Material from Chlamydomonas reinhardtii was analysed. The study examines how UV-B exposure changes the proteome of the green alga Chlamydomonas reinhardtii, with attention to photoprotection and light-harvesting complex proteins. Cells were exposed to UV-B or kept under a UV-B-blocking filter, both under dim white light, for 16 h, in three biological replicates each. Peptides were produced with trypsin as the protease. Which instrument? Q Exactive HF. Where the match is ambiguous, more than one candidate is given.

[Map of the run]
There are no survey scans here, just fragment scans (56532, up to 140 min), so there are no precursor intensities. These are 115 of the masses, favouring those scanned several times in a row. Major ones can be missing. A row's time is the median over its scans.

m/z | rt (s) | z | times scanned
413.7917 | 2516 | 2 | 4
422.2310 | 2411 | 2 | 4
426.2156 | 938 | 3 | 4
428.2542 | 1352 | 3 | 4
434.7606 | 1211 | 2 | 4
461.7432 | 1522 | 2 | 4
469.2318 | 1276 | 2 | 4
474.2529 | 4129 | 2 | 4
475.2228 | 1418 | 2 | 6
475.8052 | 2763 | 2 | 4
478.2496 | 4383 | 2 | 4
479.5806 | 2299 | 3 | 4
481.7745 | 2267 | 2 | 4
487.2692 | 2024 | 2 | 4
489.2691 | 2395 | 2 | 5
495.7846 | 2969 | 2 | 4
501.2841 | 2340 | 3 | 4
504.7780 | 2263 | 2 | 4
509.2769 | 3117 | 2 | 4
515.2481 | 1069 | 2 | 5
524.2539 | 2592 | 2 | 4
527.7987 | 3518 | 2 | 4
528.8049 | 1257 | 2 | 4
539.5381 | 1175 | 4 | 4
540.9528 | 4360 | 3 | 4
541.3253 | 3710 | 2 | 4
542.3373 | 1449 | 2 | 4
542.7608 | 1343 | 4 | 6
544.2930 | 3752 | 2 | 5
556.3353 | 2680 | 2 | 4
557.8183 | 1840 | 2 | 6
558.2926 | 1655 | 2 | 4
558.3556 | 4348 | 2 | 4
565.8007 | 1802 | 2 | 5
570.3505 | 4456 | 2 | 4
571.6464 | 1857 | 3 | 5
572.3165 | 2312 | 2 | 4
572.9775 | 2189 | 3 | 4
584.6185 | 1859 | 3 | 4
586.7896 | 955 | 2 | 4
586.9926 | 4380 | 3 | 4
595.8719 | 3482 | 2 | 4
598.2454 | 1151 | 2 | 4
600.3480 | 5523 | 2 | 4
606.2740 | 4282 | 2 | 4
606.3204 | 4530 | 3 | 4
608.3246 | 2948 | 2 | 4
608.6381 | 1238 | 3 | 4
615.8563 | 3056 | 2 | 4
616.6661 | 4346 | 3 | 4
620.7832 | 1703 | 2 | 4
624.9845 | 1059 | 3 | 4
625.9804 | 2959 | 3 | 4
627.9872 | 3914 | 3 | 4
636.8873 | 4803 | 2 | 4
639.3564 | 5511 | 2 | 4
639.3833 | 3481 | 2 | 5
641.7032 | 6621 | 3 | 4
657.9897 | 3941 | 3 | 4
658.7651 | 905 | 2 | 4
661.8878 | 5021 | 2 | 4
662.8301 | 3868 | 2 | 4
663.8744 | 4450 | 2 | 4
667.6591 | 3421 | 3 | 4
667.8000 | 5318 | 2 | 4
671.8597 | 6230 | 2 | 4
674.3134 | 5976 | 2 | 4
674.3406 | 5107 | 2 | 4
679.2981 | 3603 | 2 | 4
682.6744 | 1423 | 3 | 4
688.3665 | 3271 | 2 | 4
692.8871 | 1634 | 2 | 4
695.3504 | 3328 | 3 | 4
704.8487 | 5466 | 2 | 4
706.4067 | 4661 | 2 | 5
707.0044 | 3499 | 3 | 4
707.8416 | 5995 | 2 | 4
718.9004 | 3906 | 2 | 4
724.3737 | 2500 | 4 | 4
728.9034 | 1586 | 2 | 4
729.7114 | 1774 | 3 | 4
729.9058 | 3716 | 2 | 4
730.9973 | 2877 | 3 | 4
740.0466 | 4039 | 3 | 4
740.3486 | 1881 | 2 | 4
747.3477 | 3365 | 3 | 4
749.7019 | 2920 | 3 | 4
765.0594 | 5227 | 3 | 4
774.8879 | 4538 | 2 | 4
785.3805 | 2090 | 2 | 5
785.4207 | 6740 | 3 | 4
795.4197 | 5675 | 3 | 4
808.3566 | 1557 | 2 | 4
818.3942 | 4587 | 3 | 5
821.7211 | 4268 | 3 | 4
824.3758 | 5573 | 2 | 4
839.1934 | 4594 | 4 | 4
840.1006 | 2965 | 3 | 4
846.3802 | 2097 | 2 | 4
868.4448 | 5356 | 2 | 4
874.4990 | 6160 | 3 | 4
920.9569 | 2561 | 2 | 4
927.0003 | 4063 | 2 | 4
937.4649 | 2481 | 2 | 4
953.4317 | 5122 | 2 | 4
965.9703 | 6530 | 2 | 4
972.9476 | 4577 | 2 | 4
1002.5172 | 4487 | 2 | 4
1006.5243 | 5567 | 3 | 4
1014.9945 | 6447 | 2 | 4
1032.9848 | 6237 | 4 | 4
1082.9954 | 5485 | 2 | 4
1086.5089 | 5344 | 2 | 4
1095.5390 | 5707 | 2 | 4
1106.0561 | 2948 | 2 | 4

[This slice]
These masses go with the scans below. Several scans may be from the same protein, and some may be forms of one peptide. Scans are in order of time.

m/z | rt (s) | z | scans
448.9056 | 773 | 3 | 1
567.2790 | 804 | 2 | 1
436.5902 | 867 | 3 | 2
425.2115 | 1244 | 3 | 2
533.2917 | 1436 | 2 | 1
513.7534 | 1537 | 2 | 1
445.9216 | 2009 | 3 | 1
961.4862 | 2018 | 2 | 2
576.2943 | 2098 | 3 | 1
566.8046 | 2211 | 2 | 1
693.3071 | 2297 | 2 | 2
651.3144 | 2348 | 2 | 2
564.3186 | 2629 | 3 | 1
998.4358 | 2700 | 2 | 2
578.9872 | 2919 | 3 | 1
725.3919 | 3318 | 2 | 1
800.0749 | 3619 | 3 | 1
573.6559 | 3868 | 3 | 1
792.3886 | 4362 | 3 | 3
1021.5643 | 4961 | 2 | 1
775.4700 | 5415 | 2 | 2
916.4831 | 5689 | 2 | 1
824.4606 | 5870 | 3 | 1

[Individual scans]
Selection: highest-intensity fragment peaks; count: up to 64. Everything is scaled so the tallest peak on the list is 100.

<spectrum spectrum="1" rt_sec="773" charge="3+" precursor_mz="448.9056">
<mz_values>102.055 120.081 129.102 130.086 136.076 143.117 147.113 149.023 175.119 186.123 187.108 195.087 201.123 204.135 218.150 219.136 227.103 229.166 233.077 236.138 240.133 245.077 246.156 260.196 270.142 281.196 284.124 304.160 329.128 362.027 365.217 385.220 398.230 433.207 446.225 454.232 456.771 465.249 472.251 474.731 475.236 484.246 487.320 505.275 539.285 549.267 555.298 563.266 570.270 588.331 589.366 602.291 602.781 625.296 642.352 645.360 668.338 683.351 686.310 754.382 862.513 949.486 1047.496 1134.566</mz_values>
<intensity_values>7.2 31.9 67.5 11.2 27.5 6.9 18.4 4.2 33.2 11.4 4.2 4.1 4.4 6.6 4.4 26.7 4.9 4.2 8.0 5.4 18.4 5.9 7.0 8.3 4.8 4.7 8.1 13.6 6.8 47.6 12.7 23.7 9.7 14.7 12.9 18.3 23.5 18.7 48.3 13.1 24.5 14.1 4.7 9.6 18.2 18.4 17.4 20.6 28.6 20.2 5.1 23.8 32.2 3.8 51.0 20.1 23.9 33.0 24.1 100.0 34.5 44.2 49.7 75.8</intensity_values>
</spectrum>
Peak labels: 102.055 [E immonium]; 175.119 [y1]; 304.160 [y2]; 433.207 [y3]; 446.225 [y7++]; 474.731 [y8++]; 570.270 [y4]; 683.351 [y5]; 754.382 [y6]; 1134.566 [y10]
Candidates:
1. LPSVGHALHEER, probability 0.99

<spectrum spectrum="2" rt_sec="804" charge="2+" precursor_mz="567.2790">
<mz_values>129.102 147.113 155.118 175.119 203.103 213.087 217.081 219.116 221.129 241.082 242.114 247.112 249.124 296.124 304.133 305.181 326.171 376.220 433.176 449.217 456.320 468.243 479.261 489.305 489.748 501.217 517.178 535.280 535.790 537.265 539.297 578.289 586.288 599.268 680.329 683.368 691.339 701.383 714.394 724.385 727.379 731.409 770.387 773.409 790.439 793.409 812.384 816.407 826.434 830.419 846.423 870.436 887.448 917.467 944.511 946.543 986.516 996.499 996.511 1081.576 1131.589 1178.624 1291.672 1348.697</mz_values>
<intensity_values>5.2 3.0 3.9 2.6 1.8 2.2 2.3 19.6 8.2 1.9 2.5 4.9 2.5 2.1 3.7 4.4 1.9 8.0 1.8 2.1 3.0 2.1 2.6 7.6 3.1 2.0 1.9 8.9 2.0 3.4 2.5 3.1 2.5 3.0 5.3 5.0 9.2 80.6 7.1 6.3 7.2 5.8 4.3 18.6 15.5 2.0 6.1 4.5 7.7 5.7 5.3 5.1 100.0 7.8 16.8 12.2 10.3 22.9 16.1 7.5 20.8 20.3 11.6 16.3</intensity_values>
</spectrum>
Peak labels: 129.102 [y1-H2O]; 147.113 [y1]; 213.087 [internal PD]; 219.116 [a2]; 247.112 [b2]; 304.133 [b3]; 305.181 [y3]; 326.171 [internal PDI]; 376.220 [y4]; 433.176 [b4]; 489.305 [y5]; 535.280 [precursor-CH4SO++]; 683.368 [y7-H2O]; 701.383 [y7]; 830.419 [y8]; 887.448 [y9]; 986.516 [y10]
Candidates:
1. M(+15.99)VGEPDIAGTK, probability 0.99

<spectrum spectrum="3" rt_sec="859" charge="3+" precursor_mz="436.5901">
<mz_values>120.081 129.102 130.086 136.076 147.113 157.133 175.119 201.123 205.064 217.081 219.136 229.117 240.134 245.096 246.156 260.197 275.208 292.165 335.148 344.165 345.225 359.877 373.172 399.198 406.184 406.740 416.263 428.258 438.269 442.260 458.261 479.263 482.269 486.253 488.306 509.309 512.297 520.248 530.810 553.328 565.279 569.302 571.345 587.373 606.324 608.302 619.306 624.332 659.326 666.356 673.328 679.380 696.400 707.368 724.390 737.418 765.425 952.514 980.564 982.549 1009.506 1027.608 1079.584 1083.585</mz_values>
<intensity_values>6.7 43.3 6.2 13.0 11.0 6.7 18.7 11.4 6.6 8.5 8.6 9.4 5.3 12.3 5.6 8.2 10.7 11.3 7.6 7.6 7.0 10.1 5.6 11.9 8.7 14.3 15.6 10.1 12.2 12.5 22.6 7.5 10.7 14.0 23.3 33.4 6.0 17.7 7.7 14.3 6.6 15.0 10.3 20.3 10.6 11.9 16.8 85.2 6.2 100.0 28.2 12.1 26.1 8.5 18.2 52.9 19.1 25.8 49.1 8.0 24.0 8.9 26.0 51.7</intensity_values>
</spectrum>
Peak labels: 129.102 [y1-H2O]; 130.086 [y1-NH3]; 136.076 [Y immonium]; 147.113 [y1]; 275.208 [y2]; 438.269 [y3]; 458.261 [b4]; 509.309 [y4]; 571.345 [b5]; 606.324 [y5-H2O]; 624.332 [y5]; 737.418 [y6]
Candidates:
1. LKSEILDAYKK, probability 0.99

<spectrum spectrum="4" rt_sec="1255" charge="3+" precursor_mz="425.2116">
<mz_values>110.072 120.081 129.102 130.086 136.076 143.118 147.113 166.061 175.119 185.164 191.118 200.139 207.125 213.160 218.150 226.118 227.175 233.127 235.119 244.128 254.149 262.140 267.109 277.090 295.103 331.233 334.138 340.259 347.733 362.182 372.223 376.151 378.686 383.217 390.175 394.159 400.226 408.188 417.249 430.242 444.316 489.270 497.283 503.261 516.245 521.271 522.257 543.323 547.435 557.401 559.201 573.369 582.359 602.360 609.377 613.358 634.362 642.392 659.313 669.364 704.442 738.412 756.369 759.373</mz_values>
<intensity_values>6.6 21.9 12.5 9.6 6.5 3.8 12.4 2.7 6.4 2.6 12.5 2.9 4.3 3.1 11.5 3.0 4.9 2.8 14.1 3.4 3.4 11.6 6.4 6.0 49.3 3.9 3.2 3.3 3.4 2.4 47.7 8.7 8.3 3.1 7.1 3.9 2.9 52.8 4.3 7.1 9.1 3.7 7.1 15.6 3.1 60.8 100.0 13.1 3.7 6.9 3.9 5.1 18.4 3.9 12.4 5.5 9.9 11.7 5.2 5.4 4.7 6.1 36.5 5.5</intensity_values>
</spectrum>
Peak labels: 110.072 [H immonium]; 120.081 [F immonium]; 129.102 [y1-H2O]; 130.086 [y1-NH3]; 136.076 [Y immonium]; 147.113 [y1]; 191.118 [a2]; 244.128 [y2-H2O]; 262.140 [y2]; 334.138 [internal FEG]; 376.151 [internal PYD]; 378.686 [y6++]; 522.257 [y4]; 659.313 [y5]; 756.369 [y6]
Candidates:
1. AFEGIPHPYDK, probability 0.99

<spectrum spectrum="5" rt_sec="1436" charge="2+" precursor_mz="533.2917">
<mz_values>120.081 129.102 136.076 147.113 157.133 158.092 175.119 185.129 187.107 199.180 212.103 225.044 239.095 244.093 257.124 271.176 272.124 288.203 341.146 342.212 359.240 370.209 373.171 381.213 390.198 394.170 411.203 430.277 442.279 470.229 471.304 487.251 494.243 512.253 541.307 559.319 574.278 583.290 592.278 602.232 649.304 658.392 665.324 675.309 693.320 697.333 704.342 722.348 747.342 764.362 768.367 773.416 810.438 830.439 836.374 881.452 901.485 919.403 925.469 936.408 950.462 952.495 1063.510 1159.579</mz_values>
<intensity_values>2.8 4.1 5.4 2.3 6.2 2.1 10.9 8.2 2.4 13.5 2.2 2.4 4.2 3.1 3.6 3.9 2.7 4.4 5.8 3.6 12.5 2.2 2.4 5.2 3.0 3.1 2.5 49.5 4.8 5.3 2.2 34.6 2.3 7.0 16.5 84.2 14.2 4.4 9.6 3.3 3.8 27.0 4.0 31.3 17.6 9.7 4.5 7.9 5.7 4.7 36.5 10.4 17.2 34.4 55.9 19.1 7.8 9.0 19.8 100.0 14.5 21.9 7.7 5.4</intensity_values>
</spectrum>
Peak labels: 129.102 [y1-H2O]; 136.076 [Y immonium]; 147.113 [y1]; 157.133 [a2]; 185.129 [b2]; 381.213 [y3]; 494.243 [y4-H2O]; 512.253 [y4]; 583.290 [y5]; 697.333 [y6]; 768.367 [y7]; 881.452 [y8]; 952.495 [y9]
Candidates:
1. IAIANAMYAK, probability 0.99
Further peaks fit a co-eluting peptide: KGNEYTAGDVEAALR, 3+, precursor 531.93. Ions: 175.119 [y1]; 288.203 [y2]; 359.240 [y3]; 430.277 [y4]; 559.319 [y5]; 658.392 [y6]; 693.320 [b6]; 764.362 [b7]; 773.416 [y7]; 830.439 [y8]; 936.408 [b9]

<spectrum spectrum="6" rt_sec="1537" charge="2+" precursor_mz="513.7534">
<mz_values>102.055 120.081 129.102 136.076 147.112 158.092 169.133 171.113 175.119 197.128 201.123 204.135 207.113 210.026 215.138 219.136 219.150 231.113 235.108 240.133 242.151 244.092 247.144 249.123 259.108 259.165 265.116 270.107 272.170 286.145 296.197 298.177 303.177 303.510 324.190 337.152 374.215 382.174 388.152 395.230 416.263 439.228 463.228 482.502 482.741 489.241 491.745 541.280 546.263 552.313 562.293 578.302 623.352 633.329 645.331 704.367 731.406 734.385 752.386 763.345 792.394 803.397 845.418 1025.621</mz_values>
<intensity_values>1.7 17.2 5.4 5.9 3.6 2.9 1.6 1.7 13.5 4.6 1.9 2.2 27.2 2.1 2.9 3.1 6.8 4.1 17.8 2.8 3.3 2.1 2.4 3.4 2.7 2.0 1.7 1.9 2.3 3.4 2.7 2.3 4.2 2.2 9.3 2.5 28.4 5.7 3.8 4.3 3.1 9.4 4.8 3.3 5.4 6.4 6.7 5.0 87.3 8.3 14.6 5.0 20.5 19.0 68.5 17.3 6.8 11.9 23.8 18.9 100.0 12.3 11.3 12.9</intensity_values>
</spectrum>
Peak labels: 120.081 [F immonium]; 158.092 [y1-NH3]; 175.119 [y1]; 207.113 [a2]; 219.150 [internal FV-CO]; 235.108 [b2]; 244.092 [internal GDA]; 247.144 [internal FV]; 303.177 [y3]; 374.215 [y4]; 382.174 [b3]; 489.241 [y5]; 546.263 [y6]; 645.331 [y7]; 792.394 [y8]
Candidates:
1. SFFVGDAAGR, probability 0.99

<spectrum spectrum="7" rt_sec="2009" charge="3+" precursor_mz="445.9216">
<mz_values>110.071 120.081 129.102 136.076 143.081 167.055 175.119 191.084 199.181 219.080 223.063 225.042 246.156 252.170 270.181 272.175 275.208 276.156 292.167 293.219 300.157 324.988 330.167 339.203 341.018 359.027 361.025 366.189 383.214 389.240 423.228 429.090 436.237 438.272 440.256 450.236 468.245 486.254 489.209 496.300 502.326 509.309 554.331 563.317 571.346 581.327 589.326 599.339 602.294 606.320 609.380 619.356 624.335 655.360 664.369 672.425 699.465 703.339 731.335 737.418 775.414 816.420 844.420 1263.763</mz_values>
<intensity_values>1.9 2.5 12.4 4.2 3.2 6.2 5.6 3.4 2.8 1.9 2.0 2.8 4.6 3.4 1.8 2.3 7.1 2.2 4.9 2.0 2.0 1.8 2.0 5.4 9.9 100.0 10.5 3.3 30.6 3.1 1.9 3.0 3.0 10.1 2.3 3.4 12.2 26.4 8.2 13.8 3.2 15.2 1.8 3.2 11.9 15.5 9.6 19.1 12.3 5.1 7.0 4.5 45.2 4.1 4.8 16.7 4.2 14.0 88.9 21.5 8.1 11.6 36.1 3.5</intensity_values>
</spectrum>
Relative to scan 3, the neutral mass is about 27.99 Da heavier. The peaks in common include scan 3's y2, y3, y4, y5 and y6. Moved by the same mass: that scan's b4 to 486.254, b5 to 599.339.
Peak labels: 129.102 [y1-H2O]; 136.076 [Y immonium]; 252.170 [b2-H2O]; 270.181 [b2]; 275.208 [y2]; 300.157 [internal LDA]; 330.167 [internal SEI]; 339.203 [b3-H2O]; 438.272 [y3]; 468.245 [b4-H2O]; 486.254 [b4]; 509.309 [y4]; 571.346 [a5]; 581.327 [b5-H2O]; 589.326 [y10-NH3++]; 599.339 [b5]; 606.320 [y5-H2O]; 624.335 [y5]; 737.418 [y6]
Candidates:
1. (+27.99)-LKSEILDAYKK, probability 0.90

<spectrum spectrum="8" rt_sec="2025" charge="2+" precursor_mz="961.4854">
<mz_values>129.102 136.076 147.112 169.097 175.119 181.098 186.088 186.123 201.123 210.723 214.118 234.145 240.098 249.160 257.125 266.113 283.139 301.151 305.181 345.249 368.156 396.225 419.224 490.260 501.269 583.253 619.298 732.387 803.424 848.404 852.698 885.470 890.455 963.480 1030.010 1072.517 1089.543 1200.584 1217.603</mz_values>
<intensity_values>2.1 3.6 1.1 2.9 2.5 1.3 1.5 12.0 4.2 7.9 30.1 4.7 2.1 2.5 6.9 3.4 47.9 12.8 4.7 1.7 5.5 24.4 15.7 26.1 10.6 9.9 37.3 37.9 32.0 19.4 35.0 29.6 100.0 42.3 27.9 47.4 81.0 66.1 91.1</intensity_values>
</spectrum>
Peak labels: 129.102 [y1-H2O]; 136.076 [Y immonium]; 147.112 [y1]; 186.088 [internal AN]; 186.123 [a2]; 201.123 [internal SI]; 214.118 [b2]; 234.145 [y2]; 257.125 [internal QQ]; 283.139 [b3-H2O]; 301.151 [b3]; 305.181 [y3]; 396.225 [b4-H2O]; 419.224 [y4]; 490.260 [y5]; 619.298 [y6]; 732.387 [y7]; 803.424 [y8]; 890.455 [y9]; 1072.517 [y11-NH3]; 1089.543 [y11]; 1200.584 [y12-NH3]; 1217.603 [y12]
Candidates:
1. NVSIYQQQASALEANASK, probability 0.99

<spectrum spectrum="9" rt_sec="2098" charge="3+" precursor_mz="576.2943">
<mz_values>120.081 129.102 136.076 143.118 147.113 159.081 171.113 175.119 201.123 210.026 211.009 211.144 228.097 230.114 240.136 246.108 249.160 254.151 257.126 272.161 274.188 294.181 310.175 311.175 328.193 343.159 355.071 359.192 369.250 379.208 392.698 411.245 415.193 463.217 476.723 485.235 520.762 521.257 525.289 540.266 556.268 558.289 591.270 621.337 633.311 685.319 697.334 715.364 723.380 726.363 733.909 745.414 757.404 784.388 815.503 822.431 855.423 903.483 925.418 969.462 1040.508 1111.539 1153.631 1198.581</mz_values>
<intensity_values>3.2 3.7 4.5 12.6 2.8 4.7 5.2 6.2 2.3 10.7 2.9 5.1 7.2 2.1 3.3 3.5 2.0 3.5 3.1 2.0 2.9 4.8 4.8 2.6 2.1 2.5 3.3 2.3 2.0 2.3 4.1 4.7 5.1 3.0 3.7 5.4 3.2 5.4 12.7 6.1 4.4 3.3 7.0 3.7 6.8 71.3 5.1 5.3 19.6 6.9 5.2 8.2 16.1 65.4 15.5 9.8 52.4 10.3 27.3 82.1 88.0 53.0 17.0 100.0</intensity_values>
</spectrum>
Peak labels: 143.118 [a2]; 171.113 [b2]; 175.119 [y1]; 201.123 [internal LS]; 228.097 [internal SSA-H2O]; 230.114 [internal SAA]; 240.136 [b3-H2O]; 246.108 [internal SSA]; 254.151 [internal SAL-H2O]; 257.126 [internal AAN]; 272.161 [internal SAL]; 274.188 [y2]; 343.159 [y5++]; 359.192 [internal LSSA]; 392.698 [y6++]; 411.245 [y3]; 476.723 [y8-NH3++]; 485.235 [y8++]; 520.762 [y9++]; 525.289 [y4]; 556.268 [y10++]; 591.270 [y11-NH3++]; 685.319 [y5]; 726.363 [y14-H2O++]; 784.388 [y6]; 855.423 [y7]; 969.462 [y8]; 1040.508 [y9]; 1111.539 [y10]; 1198.581 [y11]
Candidates:
1. GLSSALSAANAVC(+57.02)NHVR, probability 0.99

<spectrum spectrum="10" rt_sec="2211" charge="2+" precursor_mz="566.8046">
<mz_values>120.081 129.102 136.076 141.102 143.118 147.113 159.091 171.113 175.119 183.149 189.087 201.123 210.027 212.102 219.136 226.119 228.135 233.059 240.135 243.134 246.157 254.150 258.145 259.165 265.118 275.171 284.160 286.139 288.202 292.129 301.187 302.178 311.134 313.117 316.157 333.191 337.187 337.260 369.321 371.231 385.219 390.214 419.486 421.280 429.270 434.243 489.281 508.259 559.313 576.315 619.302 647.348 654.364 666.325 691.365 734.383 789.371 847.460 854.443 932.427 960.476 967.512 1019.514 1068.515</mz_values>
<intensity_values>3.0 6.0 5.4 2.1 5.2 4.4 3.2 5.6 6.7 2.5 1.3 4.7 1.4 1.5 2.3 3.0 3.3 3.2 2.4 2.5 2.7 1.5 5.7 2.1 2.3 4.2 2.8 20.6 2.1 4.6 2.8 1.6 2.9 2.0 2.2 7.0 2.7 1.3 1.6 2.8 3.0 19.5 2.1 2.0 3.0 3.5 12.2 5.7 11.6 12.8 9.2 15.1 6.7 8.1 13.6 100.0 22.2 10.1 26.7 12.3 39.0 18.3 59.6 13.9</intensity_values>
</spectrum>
Peak labels: 129.102 [y1-H2O]; 143.118 [a2]; 147.113 [y1]; 159.091 [W immonium]; 171.113 [b2]; 201.123 [internal LS]; 258.145 [a3]; 286.139 [b3]; 333.191 [y2]; 390.214 [y3]; 489.281 [y4]; 576.315 [y5]; 647.348 [y6]; 734.383 [y7]; 847.460 [y8]; 1019.514 [y10]
Candidates:
1. LGDLSASVGWK, probability 0.99

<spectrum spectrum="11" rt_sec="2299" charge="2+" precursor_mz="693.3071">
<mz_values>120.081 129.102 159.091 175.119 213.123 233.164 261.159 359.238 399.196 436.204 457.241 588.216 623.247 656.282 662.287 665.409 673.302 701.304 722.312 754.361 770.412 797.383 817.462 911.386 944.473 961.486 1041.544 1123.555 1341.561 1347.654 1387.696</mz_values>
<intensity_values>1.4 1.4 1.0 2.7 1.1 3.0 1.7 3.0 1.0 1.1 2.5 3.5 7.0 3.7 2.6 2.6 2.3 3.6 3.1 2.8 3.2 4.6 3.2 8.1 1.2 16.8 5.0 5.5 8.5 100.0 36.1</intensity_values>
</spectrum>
Peak labels: none
Candidates: not identified

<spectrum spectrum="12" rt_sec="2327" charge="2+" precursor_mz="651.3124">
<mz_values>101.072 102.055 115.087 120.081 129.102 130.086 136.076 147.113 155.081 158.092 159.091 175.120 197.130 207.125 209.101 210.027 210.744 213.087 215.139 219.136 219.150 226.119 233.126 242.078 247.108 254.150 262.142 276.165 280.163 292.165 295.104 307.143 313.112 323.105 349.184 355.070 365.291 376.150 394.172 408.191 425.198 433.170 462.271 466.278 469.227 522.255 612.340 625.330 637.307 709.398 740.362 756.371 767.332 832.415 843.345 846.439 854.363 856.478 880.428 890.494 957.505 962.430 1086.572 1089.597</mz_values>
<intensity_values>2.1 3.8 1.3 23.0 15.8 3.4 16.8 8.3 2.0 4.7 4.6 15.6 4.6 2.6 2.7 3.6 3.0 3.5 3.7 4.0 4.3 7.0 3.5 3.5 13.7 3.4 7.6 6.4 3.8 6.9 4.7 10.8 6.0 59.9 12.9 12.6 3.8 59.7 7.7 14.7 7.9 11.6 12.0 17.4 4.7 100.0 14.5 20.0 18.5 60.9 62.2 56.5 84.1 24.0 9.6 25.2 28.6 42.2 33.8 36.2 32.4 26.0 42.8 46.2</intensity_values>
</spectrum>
Relative to scan 4, this peptide measures about 28.00 Da heavier. The peaks in common include that scan's y1, y2, y4 and y6.
Peak labels: 102.055 [E immonium]; 120.081 [F immonium]; 129.102 [y1-H2O]; 130.086 [y1-NH3]; 136.076 [Y immonium]; 147.113 [y1]; 247.108 [b2]; 262.142 [y2]; 376.150 [b3]; 425.198 [y3]; 433.170 [b4]; 522.255 [y4]; 756.371 [y6]
Candidates:
1. (+27.99)-AFEGIPHPYDK, probability 0.90

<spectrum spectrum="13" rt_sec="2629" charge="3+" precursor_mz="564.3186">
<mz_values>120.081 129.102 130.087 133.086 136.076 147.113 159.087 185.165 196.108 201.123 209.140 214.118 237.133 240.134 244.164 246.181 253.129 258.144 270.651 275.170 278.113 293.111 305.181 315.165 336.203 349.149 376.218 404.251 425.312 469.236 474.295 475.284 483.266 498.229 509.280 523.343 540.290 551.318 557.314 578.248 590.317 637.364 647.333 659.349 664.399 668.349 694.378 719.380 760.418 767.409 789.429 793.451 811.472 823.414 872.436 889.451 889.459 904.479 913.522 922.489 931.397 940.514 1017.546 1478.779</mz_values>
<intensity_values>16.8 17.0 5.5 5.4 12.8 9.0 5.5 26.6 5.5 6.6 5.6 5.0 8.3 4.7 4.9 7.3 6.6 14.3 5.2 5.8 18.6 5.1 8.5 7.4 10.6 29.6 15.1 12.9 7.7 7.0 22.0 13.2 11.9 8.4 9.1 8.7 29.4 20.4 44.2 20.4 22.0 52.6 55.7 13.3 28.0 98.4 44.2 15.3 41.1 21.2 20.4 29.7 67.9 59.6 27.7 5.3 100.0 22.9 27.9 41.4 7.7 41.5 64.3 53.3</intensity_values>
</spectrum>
Peak labels: 129.102 [y1-H2O]; 130.087 [y1-NH3]; 136.076 [Y immonium]; 147.113 [y1]; 185.165 [a2]; 201.123 [internal VT]; 258.144 [y2-NH3]; 275.170 [y2]; 278.113 [internal YN]; 315.165 [y6-H2O++]; 349.149 [internal YNA]; 376.218 [b3]; 475.284 [y4]; 509.280 [y9++]; 551.318 [b10++]; 557.314 [y10-NH3++]; 590.317 [y5]; 647.333 [y6]; 760.418 [y7]; 789.429 [y14++]; 872.436 [y8-NH3]; 889.459 [y8]; 913.522 [b8-H2O]; 1017.546 [y9]; 1478.779 [y13]
Candidates:
1. IVYNALKEIGDVTQK, probability 0.99
Further peaks fit a co-eluting peptide: HVVFGQVVEGYEVVK, 3+, precursor 563.64. Ions: 237.133 [b2]; 246.181 [y2]; 336.203 [b3]; 483.266 [b4]; 540.290 [b5]; 668.349 [b6]; 694.378 [y6]; 823.414 [y7]; 922.489 [y8]

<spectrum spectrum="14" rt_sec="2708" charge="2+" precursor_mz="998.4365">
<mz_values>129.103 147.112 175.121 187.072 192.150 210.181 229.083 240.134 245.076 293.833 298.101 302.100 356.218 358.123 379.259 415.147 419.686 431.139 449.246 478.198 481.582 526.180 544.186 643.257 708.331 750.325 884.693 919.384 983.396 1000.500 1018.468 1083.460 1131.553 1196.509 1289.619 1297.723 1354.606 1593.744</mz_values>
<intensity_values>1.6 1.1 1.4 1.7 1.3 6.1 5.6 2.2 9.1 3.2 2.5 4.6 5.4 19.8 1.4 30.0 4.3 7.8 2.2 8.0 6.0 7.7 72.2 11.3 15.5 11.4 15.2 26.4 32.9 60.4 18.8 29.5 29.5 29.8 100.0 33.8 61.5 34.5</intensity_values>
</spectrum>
Peak labels: 129.103 [y1-H2O]; 147.112 [y1]; 229.083 [b2]; 302.100 [internal DEG]; 358.123 [b3]; 415.147 [b4]; 431.139 [internal DEGE]; 526.180 [b5-H2O]; 544.186 [b5]; 643.257 [b6]; 708.331 [y7]; 983.396 [y9]; 1018.468 [y10-CH4SO]; 1289.619 [y13-CH4SO]
Candidates:
1. (+42.01)-ADEGEVSALVC(+57.02)DNGSGM(+15.99)VK, probability 0.90

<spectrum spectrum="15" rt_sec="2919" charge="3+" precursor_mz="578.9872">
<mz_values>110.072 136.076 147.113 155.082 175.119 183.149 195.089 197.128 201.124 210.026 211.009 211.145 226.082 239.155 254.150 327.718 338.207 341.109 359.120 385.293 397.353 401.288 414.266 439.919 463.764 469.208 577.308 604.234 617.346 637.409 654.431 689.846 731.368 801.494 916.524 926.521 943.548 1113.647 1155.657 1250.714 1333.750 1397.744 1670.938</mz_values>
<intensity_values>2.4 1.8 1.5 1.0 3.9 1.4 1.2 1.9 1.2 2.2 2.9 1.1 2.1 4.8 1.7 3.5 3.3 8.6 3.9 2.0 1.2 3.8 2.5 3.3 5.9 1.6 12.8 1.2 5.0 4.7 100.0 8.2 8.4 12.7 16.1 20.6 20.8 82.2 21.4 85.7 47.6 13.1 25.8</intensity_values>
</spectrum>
Peak labels: 110.072 [H immonium]; 175.119 [y1]; 183.149 [internal LP-CO]; 195.089 [internal HG]; 197.128 [a2]; 211.145 [internal LP]; 338.207 [b3]; 463.764 [y8-NH3++]; 577.308 [y5]; 617.346 [y11-NH3++]; 926.521 [y8-NH3]; 943.548 [y8]; 1113.647 [y10]; 1250.714 [y11]; 1333.750 [y12-CH4SO]; 1397.744 [y12]
Candidates:
1. (-17.03)-QIIM(+15.99)HGLPIRPAFSR, probability 0.90

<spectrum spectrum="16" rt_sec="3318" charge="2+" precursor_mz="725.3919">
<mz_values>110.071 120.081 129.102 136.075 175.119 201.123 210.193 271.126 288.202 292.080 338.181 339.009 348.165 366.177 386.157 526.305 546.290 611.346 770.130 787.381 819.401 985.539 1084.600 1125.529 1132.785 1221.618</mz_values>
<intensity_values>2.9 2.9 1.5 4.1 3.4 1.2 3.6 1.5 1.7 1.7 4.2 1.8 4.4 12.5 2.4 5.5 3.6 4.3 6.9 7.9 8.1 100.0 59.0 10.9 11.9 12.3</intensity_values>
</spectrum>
Peak labels: none
Candidates: unidentified

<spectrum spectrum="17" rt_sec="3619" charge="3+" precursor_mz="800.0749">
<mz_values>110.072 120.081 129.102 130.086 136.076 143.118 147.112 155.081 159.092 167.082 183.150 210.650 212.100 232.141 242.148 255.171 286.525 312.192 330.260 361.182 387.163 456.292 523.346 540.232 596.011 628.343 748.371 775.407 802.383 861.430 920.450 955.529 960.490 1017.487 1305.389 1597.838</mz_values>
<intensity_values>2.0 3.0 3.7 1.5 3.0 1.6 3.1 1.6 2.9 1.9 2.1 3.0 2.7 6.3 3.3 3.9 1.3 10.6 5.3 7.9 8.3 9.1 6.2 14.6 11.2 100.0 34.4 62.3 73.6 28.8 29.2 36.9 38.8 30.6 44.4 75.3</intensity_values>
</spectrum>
Peak labels: 120.081 [F immonium]; 136.076 [Y immonium]; 242.148 [internal GIA]; 361.182 [y3]; 628.343 [y6]; 748.371 [b6]; 775.407 [y7]; 861.430 [b7]
Candidates:
1. KDLYNNIVLSGGTTM(+15.99)FPGIADR, probability 0.60

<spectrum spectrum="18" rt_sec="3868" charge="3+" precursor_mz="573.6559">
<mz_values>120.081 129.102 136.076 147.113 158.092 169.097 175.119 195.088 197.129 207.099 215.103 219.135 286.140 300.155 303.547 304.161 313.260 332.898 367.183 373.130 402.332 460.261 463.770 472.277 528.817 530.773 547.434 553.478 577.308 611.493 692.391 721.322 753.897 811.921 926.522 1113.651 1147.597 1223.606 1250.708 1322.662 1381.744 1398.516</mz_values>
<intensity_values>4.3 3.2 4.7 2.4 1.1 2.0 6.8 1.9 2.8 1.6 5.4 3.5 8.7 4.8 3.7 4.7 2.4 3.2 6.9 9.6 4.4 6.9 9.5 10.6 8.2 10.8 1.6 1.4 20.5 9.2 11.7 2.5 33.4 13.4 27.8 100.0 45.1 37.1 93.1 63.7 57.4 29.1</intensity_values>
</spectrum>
Relative to scan 15, this peptide measures about 15.99 Da lighter. The peaks in common include scan 15's y1, y5, y10 and y11. Shifted by that mass: that scan's y12 to 1381.744.
Peak labels: 120.081 [F immonium]; 158.092 [y1-NH3]; 169.097 [internal PA]; 175.119 [y1]; 195.088 [internal HG]; 197.129 [a2]; 472.277 [y8++]; 528.817 [y9++]; 577.308 [y5]; 926.522 [y8-NH3]; 1113.651 [y10]; 1250.708 [y11]; 1381.744 [y12]
Candidates:
1. (-17.03)-QIIMHGLPIRPAFSR, probability 0.99

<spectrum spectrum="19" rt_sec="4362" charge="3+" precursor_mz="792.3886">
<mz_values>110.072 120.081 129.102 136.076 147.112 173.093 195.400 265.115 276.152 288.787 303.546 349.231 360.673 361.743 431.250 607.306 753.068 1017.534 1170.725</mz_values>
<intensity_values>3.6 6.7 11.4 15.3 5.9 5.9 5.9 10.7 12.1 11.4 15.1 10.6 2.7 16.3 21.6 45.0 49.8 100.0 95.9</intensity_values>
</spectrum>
Peak labels: none
Candidates: not identified

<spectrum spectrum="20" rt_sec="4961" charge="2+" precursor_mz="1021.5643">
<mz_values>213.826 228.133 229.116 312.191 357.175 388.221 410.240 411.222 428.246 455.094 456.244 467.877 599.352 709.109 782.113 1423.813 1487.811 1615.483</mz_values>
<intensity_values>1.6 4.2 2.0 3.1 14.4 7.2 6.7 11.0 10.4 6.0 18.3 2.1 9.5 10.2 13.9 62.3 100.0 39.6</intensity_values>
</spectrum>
Peak labels: 228.133 [b3]; 229.116 [internal VE]; 312.191 [internal PIT]; 357.175 [b4]; 388.221 [y4]; 428.246 [a5]; 456.244 [b5]; 1423.813 [y15-CH4SO]; 1487.811 [y15]
Candidates:
1. AGVEVVPITLLGTGSLM(+15.99)PSGK, probability 0.90

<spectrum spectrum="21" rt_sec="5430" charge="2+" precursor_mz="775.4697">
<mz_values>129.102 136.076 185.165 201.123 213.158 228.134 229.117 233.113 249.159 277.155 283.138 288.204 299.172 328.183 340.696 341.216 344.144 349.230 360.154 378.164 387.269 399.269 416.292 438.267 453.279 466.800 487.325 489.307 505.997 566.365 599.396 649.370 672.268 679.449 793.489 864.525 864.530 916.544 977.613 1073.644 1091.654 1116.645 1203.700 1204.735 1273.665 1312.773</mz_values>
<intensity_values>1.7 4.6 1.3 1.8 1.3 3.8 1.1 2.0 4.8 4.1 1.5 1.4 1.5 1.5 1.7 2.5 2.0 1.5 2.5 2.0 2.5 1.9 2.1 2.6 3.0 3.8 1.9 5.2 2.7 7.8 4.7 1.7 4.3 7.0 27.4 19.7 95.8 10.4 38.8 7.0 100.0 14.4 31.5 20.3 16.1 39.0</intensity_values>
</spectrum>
Peak labels: 185.165 [internal VI-CO]; 213.158 [internal VI]; 228.134 [internal QV]; 233.113 [y2]; 299.172 [internal INA]; 328.183 [y3-H2O]; 341.216 [internal QVI]; 438.267 [internal PQVI]; 453.279 [b4]; 489.307 [b9++]; 566.365 [b5]; 679.449 [b6]; 793.489 [b7]; 864.530 [b8]; 977.613 [b9]; 1073.644 [b10-H2O]; 1091.654 [b10]; 1204.735 [b11]
Candidates:
1. KPQVIINAINLLVD, probability 0.99

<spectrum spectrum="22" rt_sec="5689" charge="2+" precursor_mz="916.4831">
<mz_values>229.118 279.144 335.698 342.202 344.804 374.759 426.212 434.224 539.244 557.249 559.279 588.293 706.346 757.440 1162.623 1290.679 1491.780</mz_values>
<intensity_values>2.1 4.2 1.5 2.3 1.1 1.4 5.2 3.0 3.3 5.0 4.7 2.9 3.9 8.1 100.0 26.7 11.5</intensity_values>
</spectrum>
Peak labels: 229.118 [b2]; 342.202 [b3]; 559.279 [y5]; 706.346 [y6]; 1162.623 [y10]; 1290.679 [y12]
Candidates:
1. DLLAEGAPVLFFPEGTR, probability 0.90

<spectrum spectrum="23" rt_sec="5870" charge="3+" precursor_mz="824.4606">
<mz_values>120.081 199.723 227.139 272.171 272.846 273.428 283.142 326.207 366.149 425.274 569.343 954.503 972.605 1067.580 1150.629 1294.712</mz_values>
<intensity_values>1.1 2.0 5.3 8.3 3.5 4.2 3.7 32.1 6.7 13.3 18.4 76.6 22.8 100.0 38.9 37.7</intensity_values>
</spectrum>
Peak labels: 227.139 [b2]; 272.171 [y2]; 326.207 [b3]; 425.274 [b4]; 569.343 [y5]; 954.503 [y9]; 1067.580 [y10]
Candidates:
1. (+27.99)-VVVVANPANTNALILAENAPSIPR, probability 0.40

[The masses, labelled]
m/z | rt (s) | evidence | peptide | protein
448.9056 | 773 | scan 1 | LPSVGHALHEER | BTA1
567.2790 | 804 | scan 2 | M(+15.99)VGEPDIAGTK | GP1
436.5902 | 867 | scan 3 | LKSEILDAYKK | rps7
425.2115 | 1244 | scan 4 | AFEGIPHPYDK | 60S ribosomal protein L13a (A0A2K3D4X3)
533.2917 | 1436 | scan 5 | IAIANAMYAK | rps7
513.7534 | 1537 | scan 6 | SFFVGDAAGR | Crossover junction endonuclease MUS81-like HHH domain-containing protein (A0A2K3DDZ0)
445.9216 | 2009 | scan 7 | (+27.99)-LKSEILDAYKK | rps7
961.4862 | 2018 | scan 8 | NVSIYQQQASALEANASK | Malate dehydrogenase (A0A2K3E3Q0)
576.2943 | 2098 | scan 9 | GLSSALSAANAVC(+57.02)NHVR | Malate dehydrogenase (A0A2K3E3Q0)
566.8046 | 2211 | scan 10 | LGDLSASVGWK | 60S ribosomal protein L13a (A0A2K3D4X3)
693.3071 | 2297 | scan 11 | unassigned | -
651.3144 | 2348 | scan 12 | (+27.99)-AFEGIPHPYDK | 60S ribosomal protein L13a (A0A2K3D4X3)
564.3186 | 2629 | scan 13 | IVYNALKEIGDVTQK | rps7
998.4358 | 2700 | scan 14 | (+42.01)-ADEGEVSALVC(+57.02)DNGSGM(+15.99)VK | Actin (P53498)
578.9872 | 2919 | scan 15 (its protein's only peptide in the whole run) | (-17.03)-QIIM(+15.99)HGLPIRPAFSR | MGD (rests on one peptide)
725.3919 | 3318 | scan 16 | unassigned | -
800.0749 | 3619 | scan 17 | KDLYNNIVLSGGTTM(+15.99)FPGIADR (uncertain) | Actin (P53498), if the peptide is right
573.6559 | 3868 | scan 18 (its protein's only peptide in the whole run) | (-17.03)-QIIMHGLPIRPAFSR | MGD (rests on one peptide)
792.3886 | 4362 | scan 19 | unassigned | -
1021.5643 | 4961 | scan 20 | AGVEVVPITLLGTGSLM(+15.99)PSGK | CHLREDRAFT_174358
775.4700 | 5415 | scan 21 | KPQVIINAINLLVD | rps7
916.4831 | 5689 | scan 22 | DLLAEGAPVLFFPEGTR | CHLREDRAFT_174358
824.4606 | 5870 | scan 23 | (+27.99)-VVVVANPANTNALILAENAPSIPR (only a guess) | Malate dehydrogenase (A0A2K3E3Q0), if the peptide is right

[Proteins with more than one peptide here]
- Scans 3, 5, 7, 13 and 21: 4 peptides of Small ribosomal subunit protein uS7c (rps7, P48267). These scans cover residues 42-56, 121-131 and 145-168 of its 168 residues.
- Scans 4, 10 and 12: 2 peptides of 60S ribosomal protein L13a (CHLRE_12g532550v5, A0A2K3D4X3). These scans cover residues 90-100 and 124-134 of its 173 residues.
- Scans 8 and 9: 2 peptides of Malate dehydrogenase (CHLRE_02g145800v5, A0A2K3E3Q0). These scans cover residues 135-152 and 265-281 of its 360 residues. Scan 23 may belong here too.
- Scans 20 and 22: 2 peptides of 1-acyl-sn-glycerol-3-phosphate acyltransferase CHLREDRAFT_174358 (CHLREDRAFT_174358, A8J0J0). These scans cover residues 222-238 and 258-278 of its 332 residues.